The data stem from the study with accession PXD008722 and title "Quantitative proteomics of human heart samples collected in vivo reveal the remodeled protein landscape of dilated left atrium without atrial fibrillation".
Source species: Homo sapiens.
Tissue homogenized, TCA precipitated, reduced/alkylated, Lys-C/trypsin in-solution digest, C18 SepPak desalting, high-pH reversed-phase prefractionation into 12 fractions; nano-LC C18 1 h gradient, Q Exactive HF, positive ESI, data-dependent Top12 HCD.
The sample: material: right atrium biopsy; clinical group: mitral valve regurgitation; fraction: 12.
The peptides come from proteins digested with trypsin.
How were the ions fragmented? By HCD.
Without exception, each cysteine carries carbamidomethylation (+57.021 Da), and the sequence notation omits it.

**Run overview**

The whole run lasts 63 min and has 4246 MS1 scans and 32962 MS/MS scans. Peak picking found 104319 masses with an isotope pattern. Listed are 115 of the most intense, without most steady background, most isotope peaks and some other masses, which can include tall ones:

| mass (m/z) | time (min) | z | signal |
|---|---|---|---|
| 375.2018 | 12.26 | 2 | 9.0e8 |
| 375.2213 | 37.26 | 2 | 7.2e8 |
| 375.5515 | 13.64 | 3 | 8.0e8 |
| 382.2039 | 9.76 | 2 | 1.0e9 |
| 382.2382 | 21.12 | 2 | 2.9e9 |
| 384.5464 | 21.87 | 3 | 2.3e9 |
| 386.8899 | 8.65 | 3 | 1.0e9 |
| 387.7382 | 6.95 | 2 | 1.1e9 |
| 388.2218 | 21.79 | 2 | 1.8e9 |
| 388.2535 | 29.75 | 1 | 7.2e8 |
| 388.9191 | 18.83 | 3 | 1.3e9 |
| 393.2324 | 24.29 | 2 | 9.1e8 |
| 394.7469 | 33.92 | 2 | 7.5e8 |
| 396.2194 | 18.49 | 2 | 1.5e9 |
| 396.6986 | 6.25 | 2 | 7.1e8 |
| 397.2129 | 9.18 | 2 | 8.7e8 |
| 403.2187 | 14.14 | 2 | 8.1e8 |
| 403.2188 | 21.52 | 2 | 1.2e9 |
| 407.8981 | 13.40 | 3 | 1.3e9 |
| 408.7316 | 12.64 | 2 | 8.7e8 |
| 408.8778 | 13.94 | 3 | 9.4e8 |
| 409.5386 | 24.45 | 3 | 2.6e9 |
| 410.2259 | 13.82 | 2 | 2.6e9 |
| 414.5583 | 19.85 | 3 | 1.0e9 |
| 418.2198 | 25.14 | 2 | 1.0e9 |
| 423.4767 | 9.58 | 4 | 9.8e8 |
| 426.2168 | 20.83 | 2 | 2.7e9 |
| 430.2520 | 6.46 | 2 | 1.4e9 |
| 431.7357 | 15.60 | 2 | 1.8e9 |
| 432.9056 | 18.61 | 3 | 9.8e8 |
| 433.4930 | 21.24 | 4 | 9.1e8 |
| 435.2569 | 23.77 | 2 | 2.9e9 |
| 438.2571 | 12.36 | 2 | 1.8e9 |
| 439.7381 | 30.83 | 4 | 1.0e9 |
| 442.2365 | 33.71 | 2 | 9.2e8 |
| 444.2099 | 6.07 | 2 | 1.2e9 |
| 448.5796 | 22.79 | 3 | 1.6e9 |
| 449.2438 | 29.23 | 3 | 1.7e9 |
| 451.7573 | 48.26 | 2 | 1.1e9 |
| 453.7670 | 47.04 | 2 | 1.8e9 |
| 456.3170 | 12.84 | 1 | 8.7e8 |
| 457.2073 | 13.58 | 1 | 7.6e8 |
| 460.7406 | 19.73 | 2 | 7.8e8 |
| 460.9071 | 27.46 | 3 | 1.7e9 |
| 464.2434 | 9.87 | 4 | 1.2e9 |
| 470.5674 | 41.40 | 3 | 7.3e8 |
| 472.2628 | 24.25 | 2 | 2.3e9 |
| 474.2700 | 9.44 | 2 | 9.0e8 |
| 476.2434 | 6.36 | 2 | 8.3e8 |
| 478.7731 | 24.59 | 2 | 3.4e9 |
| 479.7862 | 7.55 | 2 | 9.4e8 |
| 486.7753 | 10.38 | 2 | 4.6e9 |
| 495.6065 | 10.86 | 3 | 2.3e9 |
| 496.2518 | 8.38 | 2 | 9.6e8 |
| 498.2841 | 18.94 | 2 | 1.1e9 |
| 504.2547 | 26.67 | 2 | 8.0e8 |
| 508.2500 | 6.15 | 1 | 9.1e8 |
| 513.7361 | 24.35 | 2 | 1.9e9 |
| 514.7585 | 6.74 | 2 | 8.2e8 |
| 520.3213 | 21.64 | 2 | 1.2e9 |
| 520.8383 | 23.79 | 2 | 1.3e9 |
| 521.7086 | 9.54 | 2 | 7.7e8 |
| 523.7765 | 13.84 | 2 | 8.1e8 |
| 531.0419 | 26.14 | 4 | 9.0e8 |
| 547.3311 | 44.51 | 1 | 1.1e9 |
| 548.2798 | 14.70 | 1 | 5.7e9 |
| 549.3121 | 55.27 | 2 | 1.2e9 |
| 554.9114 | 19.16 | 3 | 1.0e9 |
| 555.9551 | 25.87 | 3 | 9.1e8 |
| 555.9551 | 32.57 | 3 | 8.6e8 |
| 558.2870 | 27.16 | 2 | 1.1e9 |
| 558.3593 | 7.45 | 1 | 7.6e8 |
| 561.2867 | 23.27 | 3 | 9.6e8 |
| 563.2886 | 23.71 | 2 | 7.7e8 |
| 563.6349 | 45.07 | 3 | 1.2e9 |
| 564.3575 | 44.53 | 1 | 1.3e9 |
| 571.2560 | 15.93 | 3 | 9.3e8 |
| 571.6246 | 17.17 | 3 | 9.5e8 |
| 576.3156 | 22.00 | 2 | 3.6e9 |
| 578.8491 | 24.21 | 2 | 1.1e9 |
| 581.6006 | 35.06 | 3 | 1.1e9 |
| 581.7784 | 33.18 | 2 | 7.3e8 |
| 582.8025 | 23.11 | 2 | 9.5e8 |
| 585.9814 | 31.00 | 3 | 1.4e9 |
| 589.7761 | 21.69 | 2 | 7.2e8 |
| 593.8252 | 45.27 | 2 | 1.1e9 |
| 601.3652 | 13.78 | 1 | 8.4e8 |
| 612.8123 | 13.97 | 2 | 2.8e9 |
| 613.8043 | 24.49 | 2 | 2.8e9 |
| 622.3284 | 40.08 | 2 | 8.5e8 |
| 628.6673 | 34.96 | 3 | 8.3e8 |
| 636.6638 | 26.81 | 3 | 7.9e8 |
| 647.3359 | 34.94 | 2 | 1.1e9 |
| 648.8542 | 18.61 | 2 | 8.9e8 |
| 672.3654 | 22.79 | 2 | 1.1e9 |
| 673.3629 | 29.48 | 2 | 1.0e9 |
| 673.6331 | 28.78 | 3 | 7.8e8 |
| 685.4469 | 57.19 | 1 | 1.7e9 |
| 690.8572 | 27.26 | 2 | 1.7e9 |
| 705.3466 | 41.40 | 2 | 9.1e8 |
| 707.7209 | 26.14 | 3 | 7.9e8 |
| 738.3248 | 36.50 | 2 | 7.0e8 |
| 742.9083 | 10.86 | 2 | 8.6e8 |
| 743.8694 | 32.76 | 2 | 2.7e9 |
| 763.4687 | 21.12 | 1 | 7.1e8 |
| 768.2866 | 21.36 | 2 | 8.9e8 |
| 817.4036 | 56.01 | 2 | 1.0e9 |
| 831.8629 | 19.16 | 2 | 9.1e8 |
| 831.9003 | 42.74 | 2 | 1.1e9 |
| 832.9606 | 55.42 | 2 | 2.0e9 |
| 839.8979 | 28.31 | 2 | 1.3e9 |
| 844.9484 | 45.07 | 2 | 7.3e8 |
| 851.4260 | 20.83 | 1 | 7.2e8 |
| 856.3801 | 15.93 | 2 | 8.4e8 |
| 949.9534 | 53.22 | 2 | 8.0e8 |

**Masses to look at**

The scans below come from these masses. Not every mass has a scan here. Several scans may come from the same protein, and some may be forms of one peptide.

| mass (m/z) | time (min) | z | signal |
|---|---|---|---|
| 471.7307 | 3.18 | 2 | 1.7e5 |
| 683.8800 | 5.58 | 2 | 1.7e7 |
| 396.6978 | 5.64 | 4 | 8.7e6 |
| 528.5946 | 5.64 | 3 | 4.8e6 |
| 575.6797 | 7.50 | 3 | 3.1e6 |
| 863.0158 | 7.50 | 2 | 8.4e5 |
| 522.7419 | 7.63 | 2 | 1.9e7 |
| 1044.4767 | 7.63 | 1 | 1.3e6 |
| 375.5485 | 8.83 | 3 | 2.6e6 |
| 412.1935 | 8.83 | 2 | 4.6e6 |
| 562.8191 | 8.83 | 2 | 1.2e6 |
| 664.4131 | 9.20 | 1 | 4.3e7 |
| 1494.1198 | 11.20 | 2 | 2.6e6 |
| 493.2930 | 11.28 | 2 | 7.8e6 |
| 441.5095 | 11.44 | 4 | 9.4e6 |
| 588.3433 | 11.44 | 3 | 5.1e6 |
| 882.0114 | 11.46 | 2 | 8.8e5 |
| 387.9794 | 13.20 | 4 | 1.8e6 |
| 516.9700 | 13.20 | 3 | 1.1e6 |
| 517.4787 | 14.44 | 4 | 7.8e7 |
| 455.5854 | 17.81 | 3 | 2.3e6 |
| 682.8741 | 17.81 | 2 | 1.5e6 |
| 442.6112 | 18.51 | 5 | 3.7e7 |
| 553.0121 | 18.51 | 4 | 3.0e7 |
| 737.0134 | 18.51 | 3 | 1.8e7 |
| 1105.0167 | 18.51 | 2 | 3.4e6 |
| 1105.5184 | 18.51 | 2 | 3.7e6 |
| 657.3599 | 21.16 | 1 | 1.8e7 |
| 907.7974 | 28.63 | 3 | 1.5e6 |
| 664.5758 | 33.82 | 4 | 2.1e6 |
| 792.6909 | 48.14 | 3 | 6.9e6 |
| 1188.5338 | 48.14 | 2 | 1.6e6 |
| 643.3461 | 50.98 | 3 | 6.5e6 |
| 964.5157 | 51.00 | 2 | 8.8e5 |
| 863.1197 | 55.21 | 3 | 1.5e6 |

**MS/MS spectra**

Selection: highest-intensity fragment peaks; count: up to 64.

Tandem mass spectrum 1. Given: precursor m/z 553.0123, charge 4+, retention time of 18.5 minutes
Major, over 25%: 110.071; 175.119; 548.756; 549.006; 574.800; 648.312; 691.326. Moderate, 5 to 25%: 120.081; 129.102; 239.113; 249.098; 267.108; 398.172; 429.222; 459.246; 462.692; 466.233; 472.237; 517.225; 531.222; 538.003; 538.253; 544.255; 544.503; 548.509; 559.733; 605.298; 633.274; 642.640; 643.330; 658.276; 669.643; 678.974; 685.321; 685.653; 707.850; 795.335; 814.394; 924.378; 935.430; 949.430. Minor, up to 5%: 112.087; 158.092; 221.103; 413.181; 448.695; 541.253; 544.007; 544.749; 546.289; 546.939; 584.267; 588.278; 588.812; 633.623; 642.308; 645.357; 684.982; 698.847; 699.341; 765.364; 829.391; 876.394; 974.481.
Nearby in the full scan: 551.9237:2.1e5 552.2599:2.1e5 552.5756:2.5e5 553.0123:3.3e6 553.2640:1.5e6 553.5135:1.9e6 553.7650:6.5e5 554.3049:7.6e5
Rank 1: HEERQDEHGFISREFHR
Estimated confidence: 0.99
Protein: Alpha-crystallin B chain (CRYAB, P02511)
Ion assignments:
110.071 → imm H
112.087 → imm R-NH3
120.081 → imm F
158.092 → y1-NH3
175.119 → y1
239.113 → a2
249.098 → b2-H2O
267.108 → b2
398.172 → b6++
429.222 → y10+++
459.246 → y3
462.692 → b7++
472.237 → y11+++
531.222 → b8++
541.253 → b13+++
546.289 → y8++
548.509 → prec-H2O++++
548.756 → prec-NH3++++
549.006 → prec-NH3++++ M+1
559.733 → b9++
574.800 → y9++
584.267 → b14+++
605.298 → y14+++
643.330 → y10++
648.312 → y15+++
678.974 → b16+++
691.326 → y16+++
698.847 → y11-H2O++
699.341 → y11-NH3++
707.850 → y11++
765.364 → y12++
795.335 → b6
814.394 → y6-NH3
829.391 → y13++
924.378 → b7
949.430 → b15++

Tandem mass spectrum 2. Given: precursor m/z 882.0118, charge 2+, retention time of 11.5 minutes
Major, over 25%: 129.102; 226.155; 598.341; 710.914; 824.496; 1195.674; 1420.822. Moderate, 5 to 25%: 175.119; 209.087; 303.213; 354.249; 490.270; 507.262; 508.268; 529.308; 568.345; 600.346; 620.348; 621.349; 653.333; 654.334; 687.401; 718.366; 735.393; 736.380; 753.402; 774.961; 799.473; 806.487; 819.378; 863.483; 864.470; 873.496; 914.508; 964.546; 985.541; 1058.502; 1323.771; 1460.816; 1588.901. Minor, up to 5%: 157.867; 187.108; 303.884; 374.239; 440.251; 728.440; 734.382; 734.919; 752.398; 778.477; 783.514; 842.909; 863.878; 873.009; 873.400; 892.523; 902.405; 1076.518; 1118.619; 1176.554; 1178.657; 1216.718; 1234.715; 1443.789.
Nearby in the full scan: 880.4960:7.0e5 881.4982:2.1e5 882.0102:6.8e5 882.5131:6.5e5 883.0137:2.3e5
Rank 1: DVKPKPIADAKAPEKR
Estimated confidence: 0.99
Protein: Microtubule-associated protein 4 (MAP4, P27816)
Ion assignments:
175.119 → y1
187.108 → a2
226.155 → int(KP)
303.213 → y2
354.249 → int(KPK)
440.251 → b4
529.308 → y4
568.345 → b5
598.341 → y11++
600.346 → y5
710.914 → y13++
728.440 → y6
774.961 → y14++
778.477 → b7
799.473 → y7
824.496 → y15++
873.009 → prec-H2O++
873.496 → prec-NH3++
914.508 → y8
964.546 → b9
985.541 → y9
1178.657 → y11-NH3
1195.674 → y11
1234.715 → b12
1323.771 → y12
1420.822 → y13
1443.789 → b14-NH3
1460.816 → b14
1588.901 → b15

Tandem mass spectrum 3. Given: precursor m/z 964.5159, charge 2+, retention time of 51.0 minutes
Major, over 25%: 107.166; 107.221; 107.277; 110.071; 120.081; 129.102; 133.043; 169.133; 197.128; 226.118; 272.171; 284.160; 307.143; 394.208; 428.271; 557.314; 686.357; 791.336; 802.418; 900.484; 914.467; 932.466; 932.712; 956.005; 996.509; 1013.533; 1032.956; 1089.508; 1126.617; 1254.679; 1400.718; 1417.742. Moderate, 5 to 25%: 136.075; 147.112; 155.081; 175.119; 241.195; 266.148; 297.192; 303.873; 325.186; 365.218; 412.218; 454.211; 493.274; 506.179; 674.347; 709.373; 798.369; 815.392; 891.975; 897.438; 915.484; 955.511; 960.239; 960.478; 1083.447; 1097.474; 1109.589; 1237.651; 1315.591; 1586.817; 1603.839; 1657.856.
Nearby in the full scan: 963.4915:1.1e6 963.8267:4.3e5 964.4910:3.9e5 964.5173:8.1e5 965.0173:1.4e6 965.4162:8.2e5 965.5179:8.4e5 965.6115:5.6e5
Rank 1: GAPVSVYQIVVEEERPR
Estimated confidence: 0.99
Protein: Receptor-type tyrosine-protein phosphatase mu (PTPRM, P28827)
Ion assignments:
136.075 → imm Y
169.133 → int(PV-CO)
175.119 → y1
197.128 → int(PV)
226.118 → b3
266.148 → int(PVS-H2O)
272.171 → y2
284.160 → int(PVS)
297.192 → a4
325.186 → b4
394.208 → b5-H2O
412.218 → b5
428.271 → y3
493.274 → b6-H2O
557.314 → y4
674.347 → b7
686.357 → y5
709.373 → y11++
798.369 → y6-NH3
815.392 → y6
891.975 → y15-NH3++
897.438 → y7-NH3
900.484 → y15++
914.467 → y7
915.484 → b9
955.511 → prec-H2O++
956.005 → prec-NH3++
996.509 → y8-NH3
1013.533 → y8
1109.589 → y9-NH3
1126.617 → y9
1237.651 → y10-NH3
1254.679 → y10
1400.718 → y11-NH3
1417.742 → y11
1586.817 → y13-NH3
1603.839 → y13

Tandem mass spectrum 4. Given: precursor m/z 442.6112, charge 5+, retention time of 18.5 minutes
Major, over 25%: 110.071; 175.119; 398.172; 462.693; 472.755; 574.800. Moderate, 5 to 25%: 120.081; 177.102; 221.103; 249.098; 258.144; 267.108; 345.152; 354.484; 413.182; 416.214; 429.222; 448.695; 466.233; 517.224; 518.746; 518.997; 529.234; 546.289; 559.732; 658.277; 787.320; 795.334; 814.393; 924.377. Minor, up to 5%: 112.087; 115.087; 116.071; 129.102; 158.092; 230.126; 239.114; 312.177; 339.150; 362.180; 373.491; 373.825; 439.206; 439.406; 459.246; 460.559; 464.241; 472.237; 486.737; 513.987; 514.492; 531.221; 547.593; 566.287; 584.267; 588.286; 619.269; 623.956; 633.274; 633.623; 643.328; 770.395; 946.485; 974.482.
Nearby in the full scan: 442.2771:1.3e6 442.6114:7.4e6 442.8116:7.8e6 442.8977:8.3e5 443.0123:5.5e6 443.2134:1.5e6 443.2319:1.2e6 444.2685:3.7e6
Same neutral mass as scan 1, in a different charge state and at about the same time. The peaks in common include scan 1's b14+++, y1, y3, y8++, y9++, y10++, y10+++ and y11+++.
Rank 1: HEERQDEHGFISREFHR
Estimated confidence: 0.99
Protein: Alpha-crystallin B chain (CRYAB, P02511)
Ion assignments:
110.071 → imm H
112.087 → imm R-NH3
120.081 → imm F
158.092 → y1-NH3
175.119 → y1
230.126 → y3++
239.114 → a2
249.098 → b2-H2O
267.108 → b2
312.177 → y2
354.484 → b8+++
373.491 → b9+++
373.825 → b9+++ M+1
398.172 → b6++
416.214 → y6++
429.222 → y10+++
439.206 → prec-NH3^5
439.406 → prec-NH3^5 M+1
459.246 → y3
462.693 → b7++
464.241 → y7-NH3++
472.237 → y11+++
472.755 → y7++
529.234 → int(ERQD)
531.221 → b8++
546.289 → y8++
559.732 → b9++
566.287 → y9-NH3++
574.800 → y9++
584.267 → b14+++
588.286 → y4
643.328 → y10++
795.334 → b6
814.393 → y6-NH3
924.377 → b7

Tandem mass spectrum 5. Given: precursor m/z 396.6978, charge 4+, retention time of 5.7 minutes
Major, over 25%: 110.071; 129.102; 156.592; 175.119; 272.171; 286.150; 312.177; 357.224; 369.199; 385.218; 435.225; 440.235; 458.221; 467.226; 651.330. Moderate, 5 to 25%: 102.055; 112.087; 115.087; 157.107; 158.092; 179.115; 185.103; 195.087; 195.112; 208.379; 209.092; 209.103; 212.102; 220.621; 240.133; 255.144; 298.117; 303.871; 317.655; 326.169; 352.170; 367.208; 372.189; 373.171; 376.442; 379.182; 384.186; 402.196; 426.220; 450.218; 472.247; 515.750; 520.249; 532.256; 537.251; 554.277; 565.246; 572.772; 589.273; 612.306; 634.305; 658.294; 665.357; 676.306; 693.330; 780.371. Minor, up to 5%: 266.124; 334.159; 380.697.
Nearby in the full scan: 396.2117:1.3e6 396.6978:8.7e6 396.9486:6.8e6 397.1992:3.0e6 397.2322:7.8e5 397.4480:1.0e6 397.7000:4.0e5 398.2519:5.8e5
Rank 1: REVM[Oxidation]GSKEPNAGHR
Estimated confidence: 0.99
Protein: NAD-dependent protein deacylase sirtuin-5, mitochondrial (SIRT5, Q9NXA8)
Ion assignments:
102.055 → imm E
110.071 → imm H
112.087 → imm R-NH3
156.592 → y2++
157.107 → y1-H2O
158.092 → y1-NH3
175.119 → y1
185.103 → y3++
195.087 → int(GH)
212.102 → int(PN)
220.621 → y4++
266.124 → int(AGH)
286.150 → b2
312.177 → y2
317.655 → y6-NH3++
326.169 → y6++
352.170 → y3-NH3
357.224 → a3
367.208 → b3-H2O
369.199 → y3
380.697 → prec-CH4SO++++
385.218 → b3
402.196 → int(GSKE)
440.235 → y4
458.221 → b8-H2O++
467.226 → b8++
515.750 → b9++
532.256 → b4
537.251 → y5-NH3
554.277 → y5
572.772 → b10++
589.273 → b5
612.306 → b6-CH4SO
634.305 → y6-NH3
651.330 → y6
658.294 → b6-H2O
676.306 → b6
780.371 → y7

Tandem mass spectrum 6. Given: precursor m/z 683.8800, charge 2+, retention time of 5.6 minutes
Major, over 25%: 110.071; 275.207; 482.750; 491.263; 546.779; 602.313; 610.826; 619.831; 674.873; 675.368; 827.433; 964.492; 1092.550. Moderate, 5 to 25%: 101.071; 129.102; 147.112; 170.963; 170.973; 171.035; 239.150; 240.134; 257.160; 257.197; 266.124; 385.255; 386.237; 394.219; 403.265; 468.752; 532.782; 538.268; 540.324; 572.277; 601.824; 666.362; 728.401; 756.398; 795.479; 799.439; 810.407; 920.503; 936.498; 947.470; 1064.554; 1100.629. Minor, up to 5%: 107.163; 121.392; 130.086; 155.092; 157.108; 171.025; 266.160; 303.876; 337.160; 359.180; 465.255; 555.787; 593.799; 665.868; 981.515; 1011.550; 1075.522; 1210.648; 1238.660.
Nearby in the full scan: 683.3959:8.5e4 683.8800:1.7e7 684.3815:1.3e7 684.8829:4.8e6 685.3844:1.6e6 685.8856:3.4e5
Rank 1: RAQSELAAHQKK
Estimated confidence: 0.99
Protein: Proteasome subunit alpha type-1 (PSMA1, P25786)
Ion assignments:
101.071 → imm Q
110.071 → imm H
129.102 → y1-H2O
130.086 → y1-NH3
147.112 → y1
257.160 → int(QK)
257.197 → y2-H2O
266.124 → int(HQ)
275.207 → y2
337.160 → int(AHQ)
385.255 → y3-H2O
386.237 → y3-NH3
394.219 → int(HQK)
403.265 → y3
465.255 → int(AHQK)
482.750 → b9++
538.268 → b10-NH3++
540.324 → y4
546.779 → b10++
572.277 → b5
601.824 → b11-H2O++
602.313 → b11-NH3++
610.826 → b11++
674.873 → prec-H2O++
675.368 → prec-NH3++
728.401 → a7
756.398 → b7
795.479 → y7
799.439 → a8
810.407 → b8-NH3
827.433 → b8
936.498 → a9
947.470 → b9-NH3
964.492 → b9
1011.550 → y9
1064.554 → a10
1075.522 → b10-NH3
1092.550 → b10
1210.648 → y11

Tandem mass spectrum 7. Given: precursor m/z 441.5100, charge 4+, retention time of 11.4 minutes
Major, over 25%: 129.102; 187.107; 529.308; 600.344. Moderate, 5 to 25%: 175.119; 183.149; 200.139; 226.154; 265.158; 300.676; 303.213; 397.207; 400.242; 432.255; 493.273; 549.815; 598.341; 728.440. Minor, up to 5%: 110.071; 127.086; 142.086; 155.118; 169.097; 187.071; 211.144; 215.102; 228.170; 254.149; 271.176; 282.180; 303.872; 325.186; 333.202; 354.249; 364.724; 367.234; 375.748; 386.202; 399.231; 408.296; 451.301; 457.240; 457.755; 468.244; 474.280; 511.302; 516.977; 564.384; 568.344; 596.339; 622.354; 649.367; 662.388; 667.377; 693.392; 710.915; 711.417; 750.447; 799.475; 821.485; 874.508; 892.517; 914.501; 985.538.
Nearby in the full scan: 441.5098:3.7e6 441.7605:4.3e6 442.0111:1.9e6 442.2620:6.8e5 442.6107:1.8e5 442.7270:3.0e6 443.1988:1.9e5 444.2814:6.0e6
Same neutral mass as scan 2, in a different charge state and at about the same time. The peaks in common include scan 2's y4, y5, y6, y7, y8, y9, y11++ and y13++.
Rank 1: DVKPKPIADAKAPEKR
Estimated confidence: 0.99
Protein: Microtubule-associated protein 4 (MAP4, P27816)
Ion assignments:
169.097 → int(AP)
175.119 → y1
183.149 → int(PI-CO)
187.071 → int(AD)
187.107 → a2
200.139 → int(AK)
211.144 → int(PI)
215.102 → b2
226.154 → int(KP)
228.170 → int(VK)
265.158 → y4++
271.176 → int(AKA)
282.180 → int(PIA)
300.676 → y5++
303.213 → y2
325.186 → b3-H2O
333.202 → b6++
354.249 → int(KPK)
364.724 → y6++
386.202 → int(ADAK)
397.207 → int(PIAD)
399.231 → y11+++
400.242 → y7++
432.255 → y3
451.301 → int(KPKP)
457.755 → y8++
468.244 → int(PIADA)
474.280 → y13+++
493.273 → y9++
511.302 → y4-H2O
516.977 → y14+++
529.308 → y4
549.815 → y10++
568.344 → b5
596.339 → int(PIADAK)
598.341 → y11++
600.344 → y5
622.354 → int(PKPIAD)
662.388 → y12++
710.915 → y13++
711.417 → y6-NH3
728.440 → y6
799.475 → y7
914.501 → y8
985.538 → y9

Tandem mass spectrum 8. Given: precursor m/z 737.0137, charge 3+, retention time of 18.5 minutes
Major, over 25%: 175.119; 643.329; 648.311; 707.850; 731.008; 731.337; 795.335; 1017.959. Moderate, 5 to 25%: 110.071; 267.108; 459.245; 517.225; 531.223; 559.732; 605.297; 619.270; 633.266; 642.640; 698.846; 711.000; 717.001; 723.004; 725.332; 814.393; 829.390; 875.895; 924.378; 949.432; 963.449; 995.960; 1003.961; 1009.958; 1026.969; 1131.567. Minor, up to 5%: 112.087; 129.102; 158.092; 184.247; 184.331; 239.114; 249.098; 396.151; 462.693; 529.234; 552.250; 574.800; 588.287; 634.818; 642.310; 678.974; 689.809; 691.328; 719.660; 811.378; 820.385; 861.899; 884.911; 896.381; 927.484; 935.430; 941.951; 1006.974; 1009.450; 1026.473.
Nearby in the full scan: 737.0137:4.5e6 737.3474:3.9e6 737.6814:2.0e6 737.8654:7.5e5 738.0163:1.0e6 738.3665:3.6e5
The same neutral mass as scan 4, in a different charge state and at about the same time. The peaks in common include scan 4's b7++, b8++, b9++, y1, y3, y4, y9++ and y10++.
Rank 1: HEERQDEHGFISREFHR
Estimated confidence: 0.99
Protein: Alpha-crystallin B chain (CRYAB, P02511)
Ion assignments:
110.071 → imm H
112.087 → imm R-NH3
158.092 → y1-NH3
175.119 → y1
239.114 → a2
249.098 → b2-H2O
267.108 → b2
396.151 → b3
459.245 → y3
462.693 → b7++
529.234 → int(ERQD)
531.223 → b8++
552.250 → b4
559.732 → b9++
574.800 → y9++
588.287 → y4
605.297 → y14+++
633.266 → b10++
634.818 → y10-NH3++
643.329 → y10++
648.311 → y15+++
689.809 → b11++
691.328 → y16+++
698.846 → y11-H2O++
707.850 → y11++
731.008 → prec-H2O+++
731.337 → prec-NH3+++
795.335 → b6
811.378 → b13++
814.393 → y6-NH3
820.385 → y13-H2O++
829.390 → y13++
875.895 → b14++
896.381 → a7
924.378 → b7
927.484 → y7-NH3
949.432 → b15++
963.449 → y15-NH3++
1009.450 → b16-NH3++
1009.958 → b16-NH3++ M+1
1017.959 → b16++
1131.567 → y9-NH3

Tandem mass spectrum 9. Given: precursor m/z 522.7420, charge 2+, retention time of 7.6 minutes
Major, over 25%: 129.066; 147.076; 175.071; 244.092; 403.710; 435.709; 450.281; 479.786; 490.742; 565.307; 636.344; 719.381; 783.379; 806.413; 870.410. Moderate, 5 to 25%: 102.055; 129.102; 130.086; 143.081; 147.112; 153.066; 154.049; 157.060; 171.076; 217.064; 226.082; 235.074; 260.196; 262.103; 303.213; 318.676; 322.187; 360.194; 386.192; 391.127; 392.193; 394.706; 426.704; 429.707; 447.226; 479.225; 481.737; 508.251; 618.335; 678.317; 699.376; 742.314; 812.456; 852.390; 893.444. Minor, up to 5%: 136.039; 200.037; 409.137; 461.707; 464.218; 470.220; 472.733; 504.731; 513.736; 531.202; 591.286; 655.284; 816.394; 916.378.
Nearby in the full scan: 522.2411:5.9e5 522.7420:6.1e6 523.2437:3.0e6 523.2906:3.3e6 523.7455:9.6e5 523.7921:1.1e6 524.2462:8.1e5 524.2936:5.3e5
Rank 1: SSSM[Oxidation]ADFRK
Estimated confidence: 0.99
Protein: NAD-dependent protein deacylase sirtuin-5, mitochondrial (SIRT5, Q9NXA8)
Ion assignments:
129.102 → y1-H2O
130.086 → y1-NH3
147.076 → a2
147.112 → y1
157.060 → b2-H2O
175.071 → b2
217.064 → int(SM[Oxidation]-H2O)
235.074 → int(SM[Oxidation])
244.092 → b3-H2O
262.103 → b3
303.213 → y2
318.676 → y5++
360.194 → y6-CH4SO++
391.127 → b4-H2O
392.193 → y6++
403.710 → y7-CH4SO++
409.137 → b4
426.704 → y7-H2O++
435.709 → y7++
447.226 → y8-CH4SO++
450.281 → y3
470.220 → y8-H2O++
479.225 → y8++
490.742 → prec-CH4SO++
513.736 → prec-H2O++
531.202 → b6-CH4SO
565.307 → y4
618.335 → y5-H2O
636.344 → y5
719.381 → y6-CH4SO
783.379 → y6
806.413 → y7-CH4SO
870.410 → y7
893.444 → y8-CH4SO

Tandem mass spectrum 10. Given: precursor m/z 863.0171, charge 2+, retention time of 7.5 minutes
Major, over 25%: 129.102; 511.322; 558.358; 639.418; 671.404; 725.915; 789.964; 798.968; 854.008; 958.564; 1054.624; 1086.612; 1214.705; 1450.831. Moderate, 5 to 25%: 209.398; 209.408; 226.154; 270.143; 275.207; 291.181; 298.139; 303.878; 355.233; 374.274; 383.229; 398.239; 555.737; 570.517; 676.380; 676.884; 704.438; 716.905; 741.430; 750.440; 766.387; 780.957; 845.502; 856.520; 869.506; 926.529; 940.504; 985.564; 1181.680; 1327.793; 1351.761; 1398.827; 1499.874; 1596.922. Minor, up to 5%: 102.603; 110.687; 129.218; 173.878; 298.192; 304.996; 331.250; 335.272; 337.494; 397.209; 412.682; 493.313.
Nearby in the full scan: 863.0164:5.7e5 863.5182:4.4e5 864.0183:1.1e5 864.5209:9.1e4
Rank 1: KPTAIKTEGKPAEVKK
Estimated confidence: 0.99
Protein: Microtubule-associated protein 4 (MAP4, P27816)
Ion assignments:
129.102 → y1-H2O
226.154 → b2
270.143 → int(PTA)
275.207 → y2
298.139 → int(PAE)
374.274 → y3
383.229 → int(PTAI)
397.209 → int(PAEV)
398.239 → b4
493.313 → b5-H2O
511.322 → b5
639.418 → b6
671.404 → y6
676.380 → b13++
676.884 → b13++ M+1
716.905 → b14-H2O++
725.915 → b14++
741.430 → y14-H2O++
750.440 → y14++
780.957 → b15-H2O++
789.964 → b15++
798.968 → y15++
854.008 → prec-H2O++
856.520 → y8
869.506 → b8
926.529 → b9
985.564 → y9
1054.624 → b10
1086.612 → y10
1214.705 → y11
1327.793 → y12
1351.761 → b13
1398.827 → y13
1450.831 → b14
1499.874 → y14
1596.922 → y15

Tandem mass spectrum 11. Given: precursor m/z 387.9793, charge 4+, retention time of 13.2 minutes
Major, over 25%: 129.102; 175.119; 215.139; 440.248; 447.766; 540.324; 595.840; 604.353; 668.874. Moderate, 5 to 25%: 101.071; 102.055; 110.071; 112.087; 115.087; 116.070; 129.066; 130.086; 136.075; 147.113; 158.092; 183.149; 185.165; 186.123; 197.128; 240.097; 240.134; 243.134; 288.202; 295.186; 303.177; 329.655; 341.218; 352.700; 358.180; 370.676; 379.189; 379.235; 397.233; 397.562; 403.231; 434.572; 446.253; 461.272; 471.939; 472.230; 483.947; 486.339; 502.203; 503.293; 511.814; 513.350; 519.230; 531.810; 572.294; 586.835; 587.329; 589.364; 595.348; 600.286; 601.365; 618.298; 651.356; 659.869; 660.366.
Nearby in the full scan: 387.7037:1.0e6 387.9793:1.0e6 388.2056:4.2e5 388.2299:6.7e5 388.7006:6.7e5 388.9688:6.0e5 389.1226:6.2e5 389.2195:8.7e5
Rank 1: VLEQGKHRDVVIR
Estimated confidence: 0.99
Protein: 3-hydroxyanthranilate 3,4-dioxygenase (HAAO, P46952)
Ion assignments:
101.071 → imm Q
102.055 → imm E
110.071 → imm H
112.087 → imm R-NH3
158.092 → y1-NH3
175.119 → y1
185.165 → a2
186.123 → int(GK)
215.139 → int(LE-CO)
243.134 → int(LE)
288.202 → y2
379.235 → y6++
446.253 → y11+++
447.766 → y7++
483.947 → y12+++
486.339 → y4
511.814 → y8++
531.810 → y9-NH3++
540.324 → y9++
595.348 → y10-H2O++
595.840 → y10-NH3++
601.365 → y5
604.353 → y10++
659.869 → y11-H2O++
660.366 → y11-NH3++
668.874 → y11++

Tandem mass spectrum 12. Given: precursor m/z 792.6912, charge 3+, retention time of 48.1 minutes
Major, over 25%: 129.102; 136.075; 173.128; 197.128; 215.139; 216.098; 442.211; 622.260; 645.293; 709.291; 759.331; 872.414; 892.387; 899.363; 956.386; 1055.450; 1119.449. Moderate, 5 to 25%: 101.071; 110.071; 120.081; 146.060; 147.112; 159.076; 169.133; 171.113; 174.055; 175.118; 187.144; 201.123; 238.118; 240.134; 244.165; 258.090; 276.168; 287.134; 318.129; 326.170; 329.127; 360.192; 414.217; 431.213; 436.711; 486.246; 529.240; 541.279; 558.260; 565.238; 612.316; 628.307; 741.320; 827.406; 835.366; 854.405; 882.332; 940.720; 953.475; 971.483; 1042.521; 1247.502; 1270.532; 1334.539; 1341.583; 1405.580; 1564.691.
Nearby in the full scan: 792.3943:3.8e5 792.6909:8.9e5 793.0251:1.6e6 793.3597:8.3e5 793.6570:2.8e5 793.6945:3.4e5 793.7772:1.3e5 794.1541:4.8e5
Rank 1: LTESPCALVASQYGW[Trp->Kynurenin]SGNM[Oxidation]ER
Estimated confidence: 0.90
Protein: Endoplasmin (HSP90B1, P14625)
Ion assignments:
101.071 → imm Q
136.075 → imm Y
159.076 → int(AS)
171.113 → int(VA)
175.118 → y1
187.144 → a2
197.128 → b2-H2O
215.139 → b2
216.098 → int(SQ)
258.090 → int(PC)
287.134 → y2-NH3
318.129 → int(TES)
326.170 → b3-H2O
329.127 → int(PCA)
431.213 → b4
442.211 → int(PCAL)
541.279 → int(PCALV)
558.260 → y5-CH4SO
565.238 → y4
612.316 → int(PCALVA)
622.260 → y5
645.293 → y6-CH4SO
709.291 → y6
741.320 → b7-H2O
759.331 → b7
835.366 → y7-CH4SO
854.405 → b8-H2O
872.414 → b8
882.332 → y7-NH3
892.387 → y8-CH4SO
899.363 → y7
953.475 → b9-H2O
956.386 → y8
971.483 → b9
1042.521 → b10
1055.450 → y9-CH4SO
1119.449 → y9
1247.502 → y10
1334.539 → y11
1341.583 → y12-CH4SO
1405.580 → y12

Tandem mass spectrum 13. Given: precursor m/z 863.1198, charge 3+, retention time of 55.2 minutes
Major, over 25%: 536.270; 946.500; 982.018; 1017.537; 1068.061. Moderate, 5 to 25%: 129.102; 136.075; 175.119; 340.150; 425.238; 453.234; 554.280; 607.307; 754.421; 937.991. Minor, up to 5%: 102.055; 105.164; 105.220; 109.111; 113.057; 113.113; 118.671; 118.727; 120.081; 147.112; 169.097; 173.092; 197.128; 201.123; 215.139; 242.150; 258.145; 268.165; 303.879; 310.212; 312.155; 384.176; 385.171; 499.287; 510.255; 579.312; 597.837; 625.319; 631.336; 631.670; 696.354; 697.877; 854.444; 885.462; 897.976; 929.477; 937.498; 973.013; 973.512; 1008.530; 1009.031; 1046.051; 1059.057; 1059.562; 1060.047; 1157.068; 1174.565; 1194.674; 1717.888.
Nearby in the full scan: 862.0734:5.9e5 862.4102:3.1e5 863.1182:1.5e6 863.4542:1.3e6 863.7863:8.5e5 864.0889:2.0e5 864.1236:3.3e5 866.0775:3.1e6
Rank 1: [Gln->pyro-Glu]-QDLLTAAPASEIAEGLNLHTIRDR
Estimated confidence: 0.90
Protein: ADP-ribosylation factor-like protein 3 (ARL3, P36405)
Ion assignments:
102.055 → imm E
169.097 → int(AP)
173.092 → int(TA)
175.119 → y1
197.128 → int(LT-H2O)
215.139 → int(LT)
312.155 → a3
340.150 → b3
385.171 → int(PASE)
425.238 → a4
453.234 → b4
536.270 → b5-H2O
554.280 → b5
597.837 → y10++
607.307 → b6-H2O
625.319 → b6
696.354 → b7
697.877 → y12++
754.421 → y13++
897.976 → y16++
937.498 → y17-H2O++
937.991 → y17-NH3++
946.500 → y17++
973.013 → y18-H2O++
973.512 → y18-NH3++
982.018 → y18++
1008.530 → y19-H2O++
1009.031 → y19-NH3++
1017.537 → y19++
1059.057 → y20-H2O++
1059.562 → y20-H2O++ M+1
1068.061 → y20++
1194.674 → y10

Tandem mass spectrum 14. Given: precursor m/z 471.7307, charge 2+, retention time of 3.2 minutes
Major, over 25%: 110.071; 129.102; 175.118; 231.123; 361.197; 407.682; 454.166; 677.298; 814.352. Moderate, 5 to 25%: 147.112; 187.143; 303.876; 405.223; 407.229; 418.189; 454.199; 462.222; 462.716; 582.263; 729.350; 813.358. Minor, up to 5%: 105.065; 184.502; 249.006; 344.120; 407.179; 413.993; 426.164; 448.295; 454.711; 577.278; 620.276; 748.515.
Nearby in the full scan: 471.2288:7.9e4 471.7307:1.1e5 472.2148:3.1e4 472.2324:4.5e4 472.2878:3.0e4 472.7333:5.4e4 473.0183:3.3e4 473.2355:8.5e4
Rank 1: KHGSGDWR
Estimated confidence: 0.99
Protein: Probable E3 ubiquitin-protein ligase IRF2BPL (IRF2BPL, Q9H1B7)
Ion assignments:
110.071 → imm H
175.118 → y1
361.197 → y2
407.682 → y7++
582.263 → b6
620.276 → y5
677.298 → y6
814.352 → y7

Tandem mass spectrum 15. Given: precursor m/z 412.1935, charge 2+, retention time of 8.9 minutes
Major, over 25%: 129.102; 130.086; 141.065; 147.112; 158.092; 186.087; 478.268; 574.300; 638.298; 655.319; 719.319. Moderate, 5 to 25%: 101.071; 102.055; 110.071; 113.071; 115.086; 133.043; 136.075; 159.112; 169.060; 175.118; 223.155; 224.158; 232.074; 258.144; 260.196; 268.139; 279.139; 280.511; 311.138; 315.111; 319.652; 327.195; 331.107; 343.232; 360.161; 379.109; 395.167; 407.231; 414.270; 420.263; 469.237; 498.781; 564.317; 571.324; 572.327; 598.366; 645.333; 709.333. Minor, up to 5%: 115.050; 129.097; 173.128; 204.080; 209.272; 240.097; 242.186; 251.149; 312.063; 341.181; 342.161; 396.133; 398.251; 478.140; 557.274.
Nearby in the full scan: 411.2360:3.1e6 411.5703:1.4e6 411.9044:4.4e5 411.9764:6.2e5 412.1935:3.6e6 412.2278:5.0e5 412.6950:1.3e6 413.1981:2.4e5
Rank 1: NACAM[Oxidation]LK
Estimated confidence: 0.99
Protein: GDP-fucose protein O-fucosyltransferase 1 (POFUT1, Q9H488)
Ion assignments:
129.102 → y1-H2O
130.086 → y1-NH3
133.043 → imm C(cam)
147.112 → y1
158.092 → a2
169.060 → b2-NH3
186.087 → b2
242.186 → y2-H2O
260.196 → y2
311.138 → y5-NH3++
319.652 → y5++
343.232 → y3-CH4SO
379.109 → int(CAM[Oxidation])
407.231 → y3
414.270 → y4-CH4SO
478.268 → y4
574.300 → y5-CH4SO
638.298 → y5
645.333 → y6-CH4SO
709.333 → y6

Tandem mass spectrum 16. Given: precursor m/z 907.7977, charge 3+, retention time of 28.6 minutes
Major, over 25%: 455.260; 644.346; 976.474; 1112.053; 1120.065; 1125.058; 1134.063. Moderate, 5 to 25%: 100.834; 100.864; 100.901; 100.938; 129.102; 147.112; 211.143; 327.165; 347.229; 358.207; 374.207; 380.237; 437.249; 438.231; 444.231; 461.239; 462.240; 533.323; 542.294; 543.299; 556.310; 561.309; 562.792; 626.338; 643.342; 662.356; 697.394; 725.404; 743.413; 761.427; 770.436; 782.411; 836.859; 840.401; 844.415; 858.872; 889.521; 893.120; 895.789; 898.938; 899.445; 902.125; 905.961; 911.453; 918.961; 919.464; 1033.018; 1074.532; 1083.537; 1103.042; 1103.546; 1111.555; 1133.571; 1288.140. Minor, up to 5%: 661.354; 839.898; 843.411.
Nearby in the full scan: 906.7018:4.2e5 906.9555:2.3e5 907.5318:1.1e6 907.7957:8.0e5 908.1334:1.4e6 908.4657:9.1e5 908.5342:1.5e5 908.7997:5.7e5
Rank 1: SAGIARPEEGRPVVSGTGN[Deamidated]DITTPPNK
Estimated confidence: 0.65
Other contenders: another sequence or form, 0.35
Protein: a variant or close relative of Microtubule-associated protein 4 (MAP4, P27816), if the peptide is right
Ion assignments:
129.102 → y1-H2O
147.112 → y1
358.207 → y3
437.249 → y4-H2O
438.231 → y4-NH3
455.260 → y4
562.792 → b11++
770.436 → y7
782.411 → b8
902.125 → prec-NH3+++
905.961 → y18++
911.453 → b9
918.961 → b19++
919.464 → b19++ M+1
976.474 → b20++
1033.018 → b21++
1074.532 → b22-H2O++
1083.537 → b22++
1125.058 → b23-H2O++
1134.063 → b23++
1288.140 → b26++

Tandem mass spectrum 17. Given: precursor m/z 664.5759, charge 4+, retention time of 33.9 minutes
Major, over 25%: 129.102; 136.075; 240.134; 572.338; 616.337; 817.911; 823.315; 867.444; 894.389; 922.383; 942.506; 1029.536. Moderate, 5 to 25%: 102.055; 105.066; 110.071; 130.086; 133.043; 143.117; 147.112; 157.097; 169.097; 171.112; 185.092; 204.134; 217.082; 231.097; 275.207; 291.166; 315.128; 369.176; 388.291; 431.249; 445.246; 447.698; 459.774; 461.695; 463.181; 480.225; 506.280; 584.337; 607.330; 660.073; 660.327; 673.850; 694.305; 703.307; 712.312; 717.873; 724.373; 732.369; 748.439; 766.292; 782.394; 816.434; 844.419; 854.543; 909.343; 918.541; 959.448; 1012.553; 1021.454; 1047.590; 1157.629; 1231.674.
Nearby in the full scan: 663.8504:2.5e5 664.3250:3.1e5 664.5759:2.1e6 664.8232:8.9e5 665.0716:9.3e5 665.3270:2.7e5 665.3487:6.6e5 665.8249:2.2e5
Rank 1: TRCTSCGVVAENYKSPICPALSGK
Estimated confidence: 0.90
Protein: NAD-dependent protein deacylase sirtuin-5, mitochondrial (SIRT5, Q9NXA8)
Ion assignments:
102.055 → imm E
129.102 → y1-H2O
130.086 → y1-NH3
133.043 → imm C(cam)
136.075 → imm Y
143.117 → int(VA-CO)
147.112 → y1
157.097 → int(GV)
169.097 → int(PA)
171.112 → int(VA)
185.092 → int(SP)
204.134 → y2
291.166 → y3
315.128 → int(AEN)
461.695 → b8++
572.338 → y6
660.073 → prec-H2O++++
660.327 → prec-H2O++++ M+1
717.873 → y13++
732.369 → y7
766.292 → b6
782.394 → y14++
817.911 → y15++
823.315 → b7
867.444 → y16++
894.389 → a8
922.383 → b8
942.506 → y9
1021.454 → b9
1029.536 → y10
1157.629 → y11

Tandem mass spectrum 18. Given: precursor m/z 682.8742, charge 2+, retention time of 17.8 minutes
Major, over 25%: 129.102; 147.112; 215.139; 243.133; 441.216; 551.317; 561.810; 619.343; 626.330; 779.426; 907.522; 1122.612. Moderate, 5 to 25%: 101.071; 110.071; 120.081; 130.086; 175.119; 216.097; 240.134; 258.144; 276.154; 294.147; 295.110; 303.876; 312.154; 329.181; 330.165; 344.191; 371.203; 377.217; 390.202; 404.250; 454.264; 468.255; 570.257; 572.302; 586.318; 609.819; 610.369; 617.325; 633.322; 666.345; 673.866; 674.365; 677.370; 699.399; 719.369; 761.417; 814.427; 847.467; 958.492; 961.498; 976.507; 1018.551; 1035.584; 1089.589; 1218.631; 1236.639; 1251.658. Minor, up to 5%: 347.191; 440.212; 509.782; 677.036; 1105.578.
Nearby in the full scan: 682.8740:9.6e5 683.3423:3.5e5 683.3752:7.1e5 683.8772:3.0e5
Rank 1: IESQKLN[Deamidated]FKEK
Estimated confidence: 0.99
Protein: Microtubule-associated protein 4 (MAP4, P27816)
Ion assignments:
101.071 → imm Q
120.081 → imm F
129.102 → y1-H2O
130.086 → y1-NH3
147.112 → y1
215.139 → a2
216.097 → int(SQ)
243.133 → b2
258.144 → y2-H2O
276.154 → y2
312.154 → b3-H2O
330.165 → b3
344.191 → int(SQK)
404.250 → y3
440.212 → b4-H2O
454.264 → y7++
509.782 → y8-NH3++
551.317 → y4
561.810 → y9++
586.318 → b5
609.819 → b10++
617.325 → y10-H2O++
626.330 → y10++
666.345 → y5
673.866 → prec-H2O++
674.365 → prec-NH3++
699.399 → b6
761.417 → y6-H2O
779.426 → y6
814.427 → b7
907.522 → y7
961.498 → b8
1018.551 → y8-NH3
1035.584 → y8
1089.589 → b9
1105.578 → y9-NH3
1122.612 → y9
1218.631 → b10
1251.658 → y10

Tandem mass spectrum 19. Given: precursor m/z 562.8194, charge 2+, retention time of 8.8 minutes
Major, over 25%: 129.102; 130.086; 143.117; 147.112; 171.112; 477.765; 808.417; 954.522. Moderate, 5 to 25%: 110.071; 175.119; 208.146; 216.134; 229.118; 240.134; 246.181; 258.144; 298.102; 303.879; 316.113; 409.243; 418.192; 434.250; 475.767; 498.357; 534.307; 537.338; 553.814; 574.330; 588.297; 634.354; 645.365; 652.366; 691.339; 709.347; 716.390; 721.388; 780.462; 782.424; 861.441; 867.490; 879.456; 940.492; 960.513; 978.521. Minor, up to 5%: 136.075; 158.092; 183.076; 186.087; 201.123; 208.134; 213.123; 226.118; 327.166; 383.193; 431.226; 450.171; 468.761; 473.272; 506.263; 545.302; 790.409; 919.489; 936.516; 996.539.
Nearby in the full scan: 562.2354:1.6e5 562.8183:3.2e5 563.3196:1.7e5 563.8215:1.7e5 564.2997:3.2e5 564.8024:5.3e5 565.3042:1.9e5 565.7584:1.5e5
Rank 1: GLSSKDKYVK
Estimated confidence: 0.99
Protein: Extended synaptotagmin-1 (ESYT1, Q9BSJ8)
Ion assignments:
129.102 → y1-H2O
130.086 → y1-NH3
136.075 → imm Y
143.117 → a2
147.112 → y1
171.112 → b2
201.123 → int(LS)
216.134 → int(SK)
240.134 → b3-H2O
246.181 → y2
258.144 → b3
327.166 → b4-H2O
409.243 → y3
418.192 → int(SSKD)
431.226 → b8-H2O++
434.250 → y7++
468.761 → y8-H2O++
473.272 → b5
477.765 → y8++
506.263 → int(DKYV)
534.307 → y9++
537.338 → y4
553.814 → prec-H2O++
588.297 → b6
634.354 → y5-H2O
652.366 → y5
716.390 → b7
780.462 → y6
861.441 → b8-H2O
867.490 → y7
879.456 → b8
936.516 → y8-H2O
954.522 → y8
960.513 → b9-H2O
978.521 → b9

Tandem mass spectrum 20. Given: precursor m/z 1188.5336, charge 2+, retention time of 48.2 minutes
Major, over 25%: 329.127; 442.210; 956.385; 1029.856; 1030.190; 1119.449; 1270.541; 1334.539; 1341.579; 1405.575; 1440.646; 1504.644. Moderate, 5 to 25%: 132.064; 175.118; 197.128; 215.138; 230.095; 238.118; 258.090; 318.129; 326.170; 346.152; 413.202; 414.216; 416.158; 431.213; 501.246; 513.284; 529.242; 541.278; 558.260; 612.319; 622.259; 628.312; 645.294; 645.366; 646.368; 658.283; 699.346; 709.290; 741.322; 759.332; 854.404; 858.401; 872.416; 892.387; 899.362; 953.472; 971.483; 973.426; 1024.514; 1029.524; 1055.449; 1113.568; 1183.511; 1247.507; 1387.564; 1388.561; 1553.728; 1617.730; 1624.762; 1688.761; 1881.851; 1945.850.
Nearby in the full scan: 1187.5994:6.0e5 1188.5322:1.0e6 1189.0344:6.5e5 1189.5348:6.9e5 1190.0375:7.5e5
Same neutral mass as scan 12, in a different charge state and at about the same time. The peaks in common include scan 12's y5, y6, y7, y8, y9, y10, y11 and y12.
Rank 1: LTESPCALVASQYGW[Trp->Kynurenin]SGNM[Oxidation]ER
Estimated confidence: 0.90
Protein: Endoplasmin (HSP90B1, P14625)
Ion assignments:
175.118 → y1
197.128 → b2-H2O
215.138 → b2
230.095 → int(PC-CO)
258.090 → int(PC)
318.129 → int(TES)
326.170 → b3-H2O
329.127 → int(PCA)
413.202 → b4-H2O
416.158 → int(SPCA)
431.213 → b4
442.210 → int(PCAL)
541.278 → int(PCALV)
558.260 → y5-CH4SO
612.319 → int(PCALVA)
622.259 → y5
645.294 → y6-CH4SO
709.290 → y6
741.322 → b7-H2O
759.332 → b7
854.404 → b8-H2O
872.416 → b8
892.387 → y8-CH4SO
899.362 → y7
953.472 → b9-H2O
956.385 → y8
971.483 → b9
973.426 → y17++
1024.514 → b10-H2O
1055.449 → y9-CH4SO
1119.449 → y9
1183.511 → y10-CH4SO
1247.507 → y10
1270.541 → y11-CH4SO
1334.539 → y11
1341.579 → y12-CH4SO
1387.564 → y12-H2O
1388.561 → y12-NH3
1405.575 → y12
1440.646 → y13-CH4SO
1504.644 → y13
1553.728 → y14-CH4SO
1617.730 → y14
1624.762 → y15-CH4SO
1688.761 → y15
1881.851 → y17-CH4SO
1945.850 → y17

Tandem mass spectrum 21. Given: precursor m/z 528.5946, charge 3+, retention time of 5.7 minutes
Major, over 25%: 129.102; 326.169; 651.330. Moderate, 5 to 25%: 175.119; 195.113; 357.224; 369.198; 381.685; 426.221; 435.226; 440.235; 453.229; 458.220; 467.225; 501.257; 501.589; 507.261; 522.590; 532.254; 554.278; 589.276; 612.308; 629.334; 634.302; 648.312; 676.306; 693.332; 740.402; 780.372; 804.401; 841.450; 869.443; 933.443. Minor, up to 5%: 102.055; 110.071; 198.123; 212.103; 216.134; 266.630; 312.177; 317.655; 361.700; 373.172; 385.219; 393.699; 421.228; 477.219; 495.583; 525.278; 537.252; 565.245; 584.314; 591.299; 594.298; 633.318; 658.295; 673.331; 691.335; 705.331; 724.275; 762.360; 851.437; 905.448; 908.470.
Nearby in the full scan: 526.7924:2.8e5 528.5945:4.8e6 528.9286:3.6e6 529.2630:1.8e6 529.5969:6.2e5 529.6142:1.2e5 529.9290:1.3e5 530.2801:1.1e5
Same neutral mass as scan 5, in a different charge state and at about the same time. The peaks in common include scan 5's y1, y2, y3, y4, y5, y6, y6++ and y7.
Rank 1: REVM[Oxidation]GSKEPNAGHR
Estimated confidence: 0.99
Protein: NAD-dependent protein deacylase sirtuin-5, mitochondrial (SIRT5, Q9NXA8)
Ion assignments:
102.055 → imm E
110.071 → imm H
175.119 → y1
198.123 → int(SK-H2O)
212.103 → int(PN)
216.134 → int(SK)
266.630 → b4++
312.177 → y2
317.655 → y6-NH3++
326.169 → y6++
357.224 → a3
369.198 → y3
381.685 → y7-H2O++
385.219 → b3
393.699 → b7-H2O++
440.235 → y4
458.220 → b8-H2O++
467.225 → b8++
477.219 → int(PNAGH)
507.261 → prec-CH4SO+++
522.590 → prec-H2O+++
525.278 → b5-CH4SO
532.254 → b4
537.252 → y5-NH3
554.278 → y5
589.276 → b5
612.308 → b6-CH4SO
634.302 → y6-NH3
648.312 → a6
651.330 → y6
658.295 → b6-H2O
676.306 → b6
705.331 → b13++
740.402 → b7-CH4SO
762.360 → y7-H2O
780.372 → y7
804.401 → b7
869.443 → b8-CH4SO
905.448 → a8
908.470 → y8
933.443 → b8

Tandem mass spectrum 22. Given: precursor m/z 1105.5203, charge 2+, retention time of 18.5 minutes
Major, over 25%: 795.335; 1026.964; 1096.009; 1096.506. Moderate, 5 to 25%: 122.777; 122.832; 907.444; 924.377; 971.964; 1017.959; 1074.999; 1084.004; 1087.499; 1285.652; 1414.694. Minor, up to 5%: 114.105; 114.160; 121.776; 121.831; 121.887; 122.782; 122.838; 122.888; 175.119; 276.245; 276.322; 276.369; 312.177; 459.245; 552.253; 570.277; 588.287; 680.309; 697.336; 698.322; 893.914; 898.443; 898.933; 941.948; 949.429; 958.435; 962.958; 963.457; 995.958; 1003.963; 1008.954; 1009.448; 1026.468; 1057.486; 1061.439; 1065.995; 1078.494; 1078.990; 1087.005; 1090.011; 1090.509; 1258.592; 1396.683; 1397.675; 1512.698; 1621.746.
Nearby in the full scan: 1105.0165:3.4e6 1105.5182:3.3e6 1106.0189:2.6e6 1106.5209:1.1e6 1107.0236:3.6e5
Rank 1: HEERQDEHGFISREFHR picked at isotope +1
Estimated confidence: 0.99
Protein: Alpha-crystallin B chain (CRYAB, P02511)
Ion assignments:
175.119 → y1
312.177 → y2
459.245 → y3
552.253 → b4
570.277 → y4-H2O
588.287 → y4
680.309 → b5
795.335 → b6
898.443 → y14-H2O++
898.933 → y14-NH3++
907.444 → y14++
924.377 → b7
949.429 → b15++
962.958 → y15-H2O++
963.457 → y15-NH3++
971.964 → y15++
1008.954 → b16-H2O++
1009.448 → b16-NH3++
1017.959 → b16++
1061.439 → b8
1096.009 → prec-H2O++
1096.506 → prec-NH3++
1285.652 → y10
1396.683 → y11-H2O
1397.675 → y11-NH3
1414.694 → y11
1512.698 → y12-NH3
1621.746 → b13

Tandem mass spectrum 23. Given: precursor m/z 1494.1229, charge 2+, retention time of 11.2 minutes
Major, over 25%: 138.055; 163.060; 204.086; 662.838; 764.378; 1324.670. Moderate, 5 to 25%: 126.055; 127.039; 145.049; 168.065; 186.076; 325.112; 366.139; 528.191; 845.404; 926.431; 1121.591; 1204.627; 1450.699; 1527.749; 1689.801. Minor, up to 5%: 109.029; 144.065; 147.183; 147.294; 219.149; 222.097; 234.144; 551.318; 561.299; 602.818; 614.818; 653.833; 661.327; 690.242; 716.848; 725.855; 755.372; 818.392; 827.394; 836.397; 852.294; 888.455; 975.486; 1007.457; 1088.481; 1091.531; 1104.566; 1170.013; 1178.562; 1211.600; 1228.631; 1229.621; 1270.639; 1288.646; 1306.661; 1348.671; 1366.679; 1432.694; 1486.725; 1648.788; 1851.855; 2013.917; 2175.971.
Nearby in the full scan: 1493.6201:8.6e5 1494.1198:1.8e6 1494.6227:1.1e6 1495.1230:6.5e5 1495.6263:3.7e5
Rank 1: VFNGKDN[Glycan:HexNAc2Hex9]ISK picked at isotope +1
Estimated confidence: 0.90
Protein: Platelet glycoprotein 4 (CD36, P16671)
Ion assignments:
138.055 → HexNAc fragment oxonium
144.065 → HexNAc fragment oxonium
168.065 → HexNAc-2H2O oxonium
186.076 → HexNAc-H2O oxonium
204.086 → HexNAc oxonium
219.149 → a2
234.144 → y2
366.139 → HexHexNAc oxonium
528.191 → Hex2HexNAc oxonium
561.299 → Y0++
661.327 → b6
662.838 → Y1++
764.378 → Y2++
845.404 → Y3++
888.455 → b8
926.431 → Y4++
975.486 → b9
1007.457 → Y5++
1121.591 → Y0
1324.670 → Y1
1527.749 → Y2
1689.801 → Y3
1851.855 → Y4
2013.917 → Y5

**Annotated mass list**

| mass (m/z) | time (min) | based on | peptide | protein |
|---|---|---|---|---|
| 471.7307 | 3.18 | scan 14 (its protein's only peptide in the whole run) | KHGSGDWR | IRF2BPL (rests on one peptide) |
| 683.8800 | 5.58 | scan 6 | RAQSELAAHQKK | PSMA1 |
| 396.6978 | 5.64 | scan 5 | REVM[Oxidation]GSKEPNAGHR | SIRT5 |
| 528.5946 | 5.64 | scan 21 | REVM[Oxidation]GSKEPNAGHR | SIRT5 |
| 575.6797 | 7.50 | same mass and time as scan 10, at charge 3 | KPTAIKTEGKPAEVKK | MAP4 |
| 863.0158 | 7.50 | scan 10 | KPTAIKTEGKPAEVKK | MAP4 |
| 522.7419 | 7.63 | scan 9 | SSSM[Oxidation]ADFRK | SIRT5 |
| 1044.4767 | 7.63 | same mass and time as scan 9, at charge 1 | SSSM[Oxidation]ADFRK | SIRT5 |
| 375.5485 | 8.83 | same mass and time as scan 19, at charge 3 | GLSSKDKYVK | ESYT1 |
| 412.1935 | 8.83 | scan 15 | NACAM[Oxidation]LK | POFUT1 |
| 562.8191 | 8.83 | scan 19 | GLSSKDKYVK | ESYT1 |
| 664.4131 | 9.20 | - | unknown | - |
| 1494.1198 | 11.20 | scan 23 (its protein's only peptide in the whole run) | VFNGKDN[Glycan:HexNAc2Hex9]ISK picked at isotope +1 | CD36 (rests on one peptide) |
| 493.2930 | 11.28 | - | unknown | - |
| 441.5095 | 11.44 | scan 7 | DVKPKPIADAKAPEKR | MAP4 |
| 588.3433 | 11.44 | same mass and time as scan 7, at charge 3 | DVKPKPIADAKAPEKR | MAP4 |
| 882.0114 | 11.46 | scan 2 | DVKPKPIADAKAPEKR | MAP4 |
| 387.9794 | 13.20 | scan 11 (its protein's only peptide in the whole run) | VLEQGKHRDVVIR | HAAO (rests on one peptide) |
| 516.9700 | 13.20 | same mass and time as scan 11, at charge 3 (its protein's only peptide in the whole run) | VLEQGKHRDVVIR | HAAO (rests on one peptide) |
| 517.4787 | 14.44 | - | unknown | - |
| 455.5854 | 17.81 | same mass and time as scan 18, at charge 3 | IESQKLN[Deamidated]FKEK | MAP4 |
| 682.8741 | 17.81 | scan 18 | IESQKLN[Deamidated]FKEK | MAP4 |
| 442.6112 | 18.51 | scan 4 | HEERQDEHGFISREFHR | CRYAB |
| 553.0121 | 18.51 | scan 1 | HEERQDEHGFISREFHR | CRYAB |
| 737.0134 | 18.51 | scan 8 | HEERQDEHGFISREFHR | CRYAB |
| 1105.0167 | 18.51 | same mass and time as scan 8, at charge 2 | HEERQDEHGFISREFHR | CRYAB |
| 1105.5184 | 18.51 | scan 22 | HEERQDEHGFISREFHR picked at isotope +1 | CRYAB |
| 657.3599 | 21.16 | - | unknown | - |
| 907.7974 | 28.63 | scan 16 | SAGIARPEEGRPVVSGTGN[Deamidated]DITTPPNK (uncertain) | a variant or close relative of MAP4, if the peptide is right |
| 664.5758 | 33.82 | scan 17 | TRCTSCGVVAENYKSPICPALSGK | SIRT5 |
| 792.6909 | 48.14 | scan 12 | LTESPCALVASQYGW[Trp->Kynurenin]SGNM[Oxidation]ER | HSP90B1 |
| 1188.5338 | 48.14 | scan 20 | LTESPCALVASQYGW[Trp->Kynurenin]SGNM[Oxidation]ER | HSP90B1 |
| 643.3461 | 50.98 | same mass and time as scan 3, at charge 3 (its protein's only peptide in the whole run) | GAPVSVYQIVVEEERPR | PTPRM (rests on one peptide) |
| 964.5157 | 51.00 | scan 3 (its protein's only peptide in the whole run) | GAPVSVYQIVVEEERPR | PTPRM (rests on one peptide) |
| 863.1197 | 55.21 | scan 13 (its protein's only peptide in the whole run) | [Gln->pyro-Glu]-QDLLTAAPASEIAEGLNLHTIRDR | ARL3 (rests on one peptide) |

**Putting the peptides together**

- Scans 2, 7, 10 and 18: 3 peptides of Microtubule-associated protein 4 (MAP4, P27816). These scans cover residues 770-785, 833-848 and 1056-1066 of its 1152 residues. Scan 16 may belong here too.
- Scans 5, 9, 17 and 21: 3 peptides of NAD-dependent protein deacylase sirtuin-5, mitochondrial (SIRT5, Q9NXA8). These scans cover residues 37-45, 106-119 and 164-187 of its 310 residues.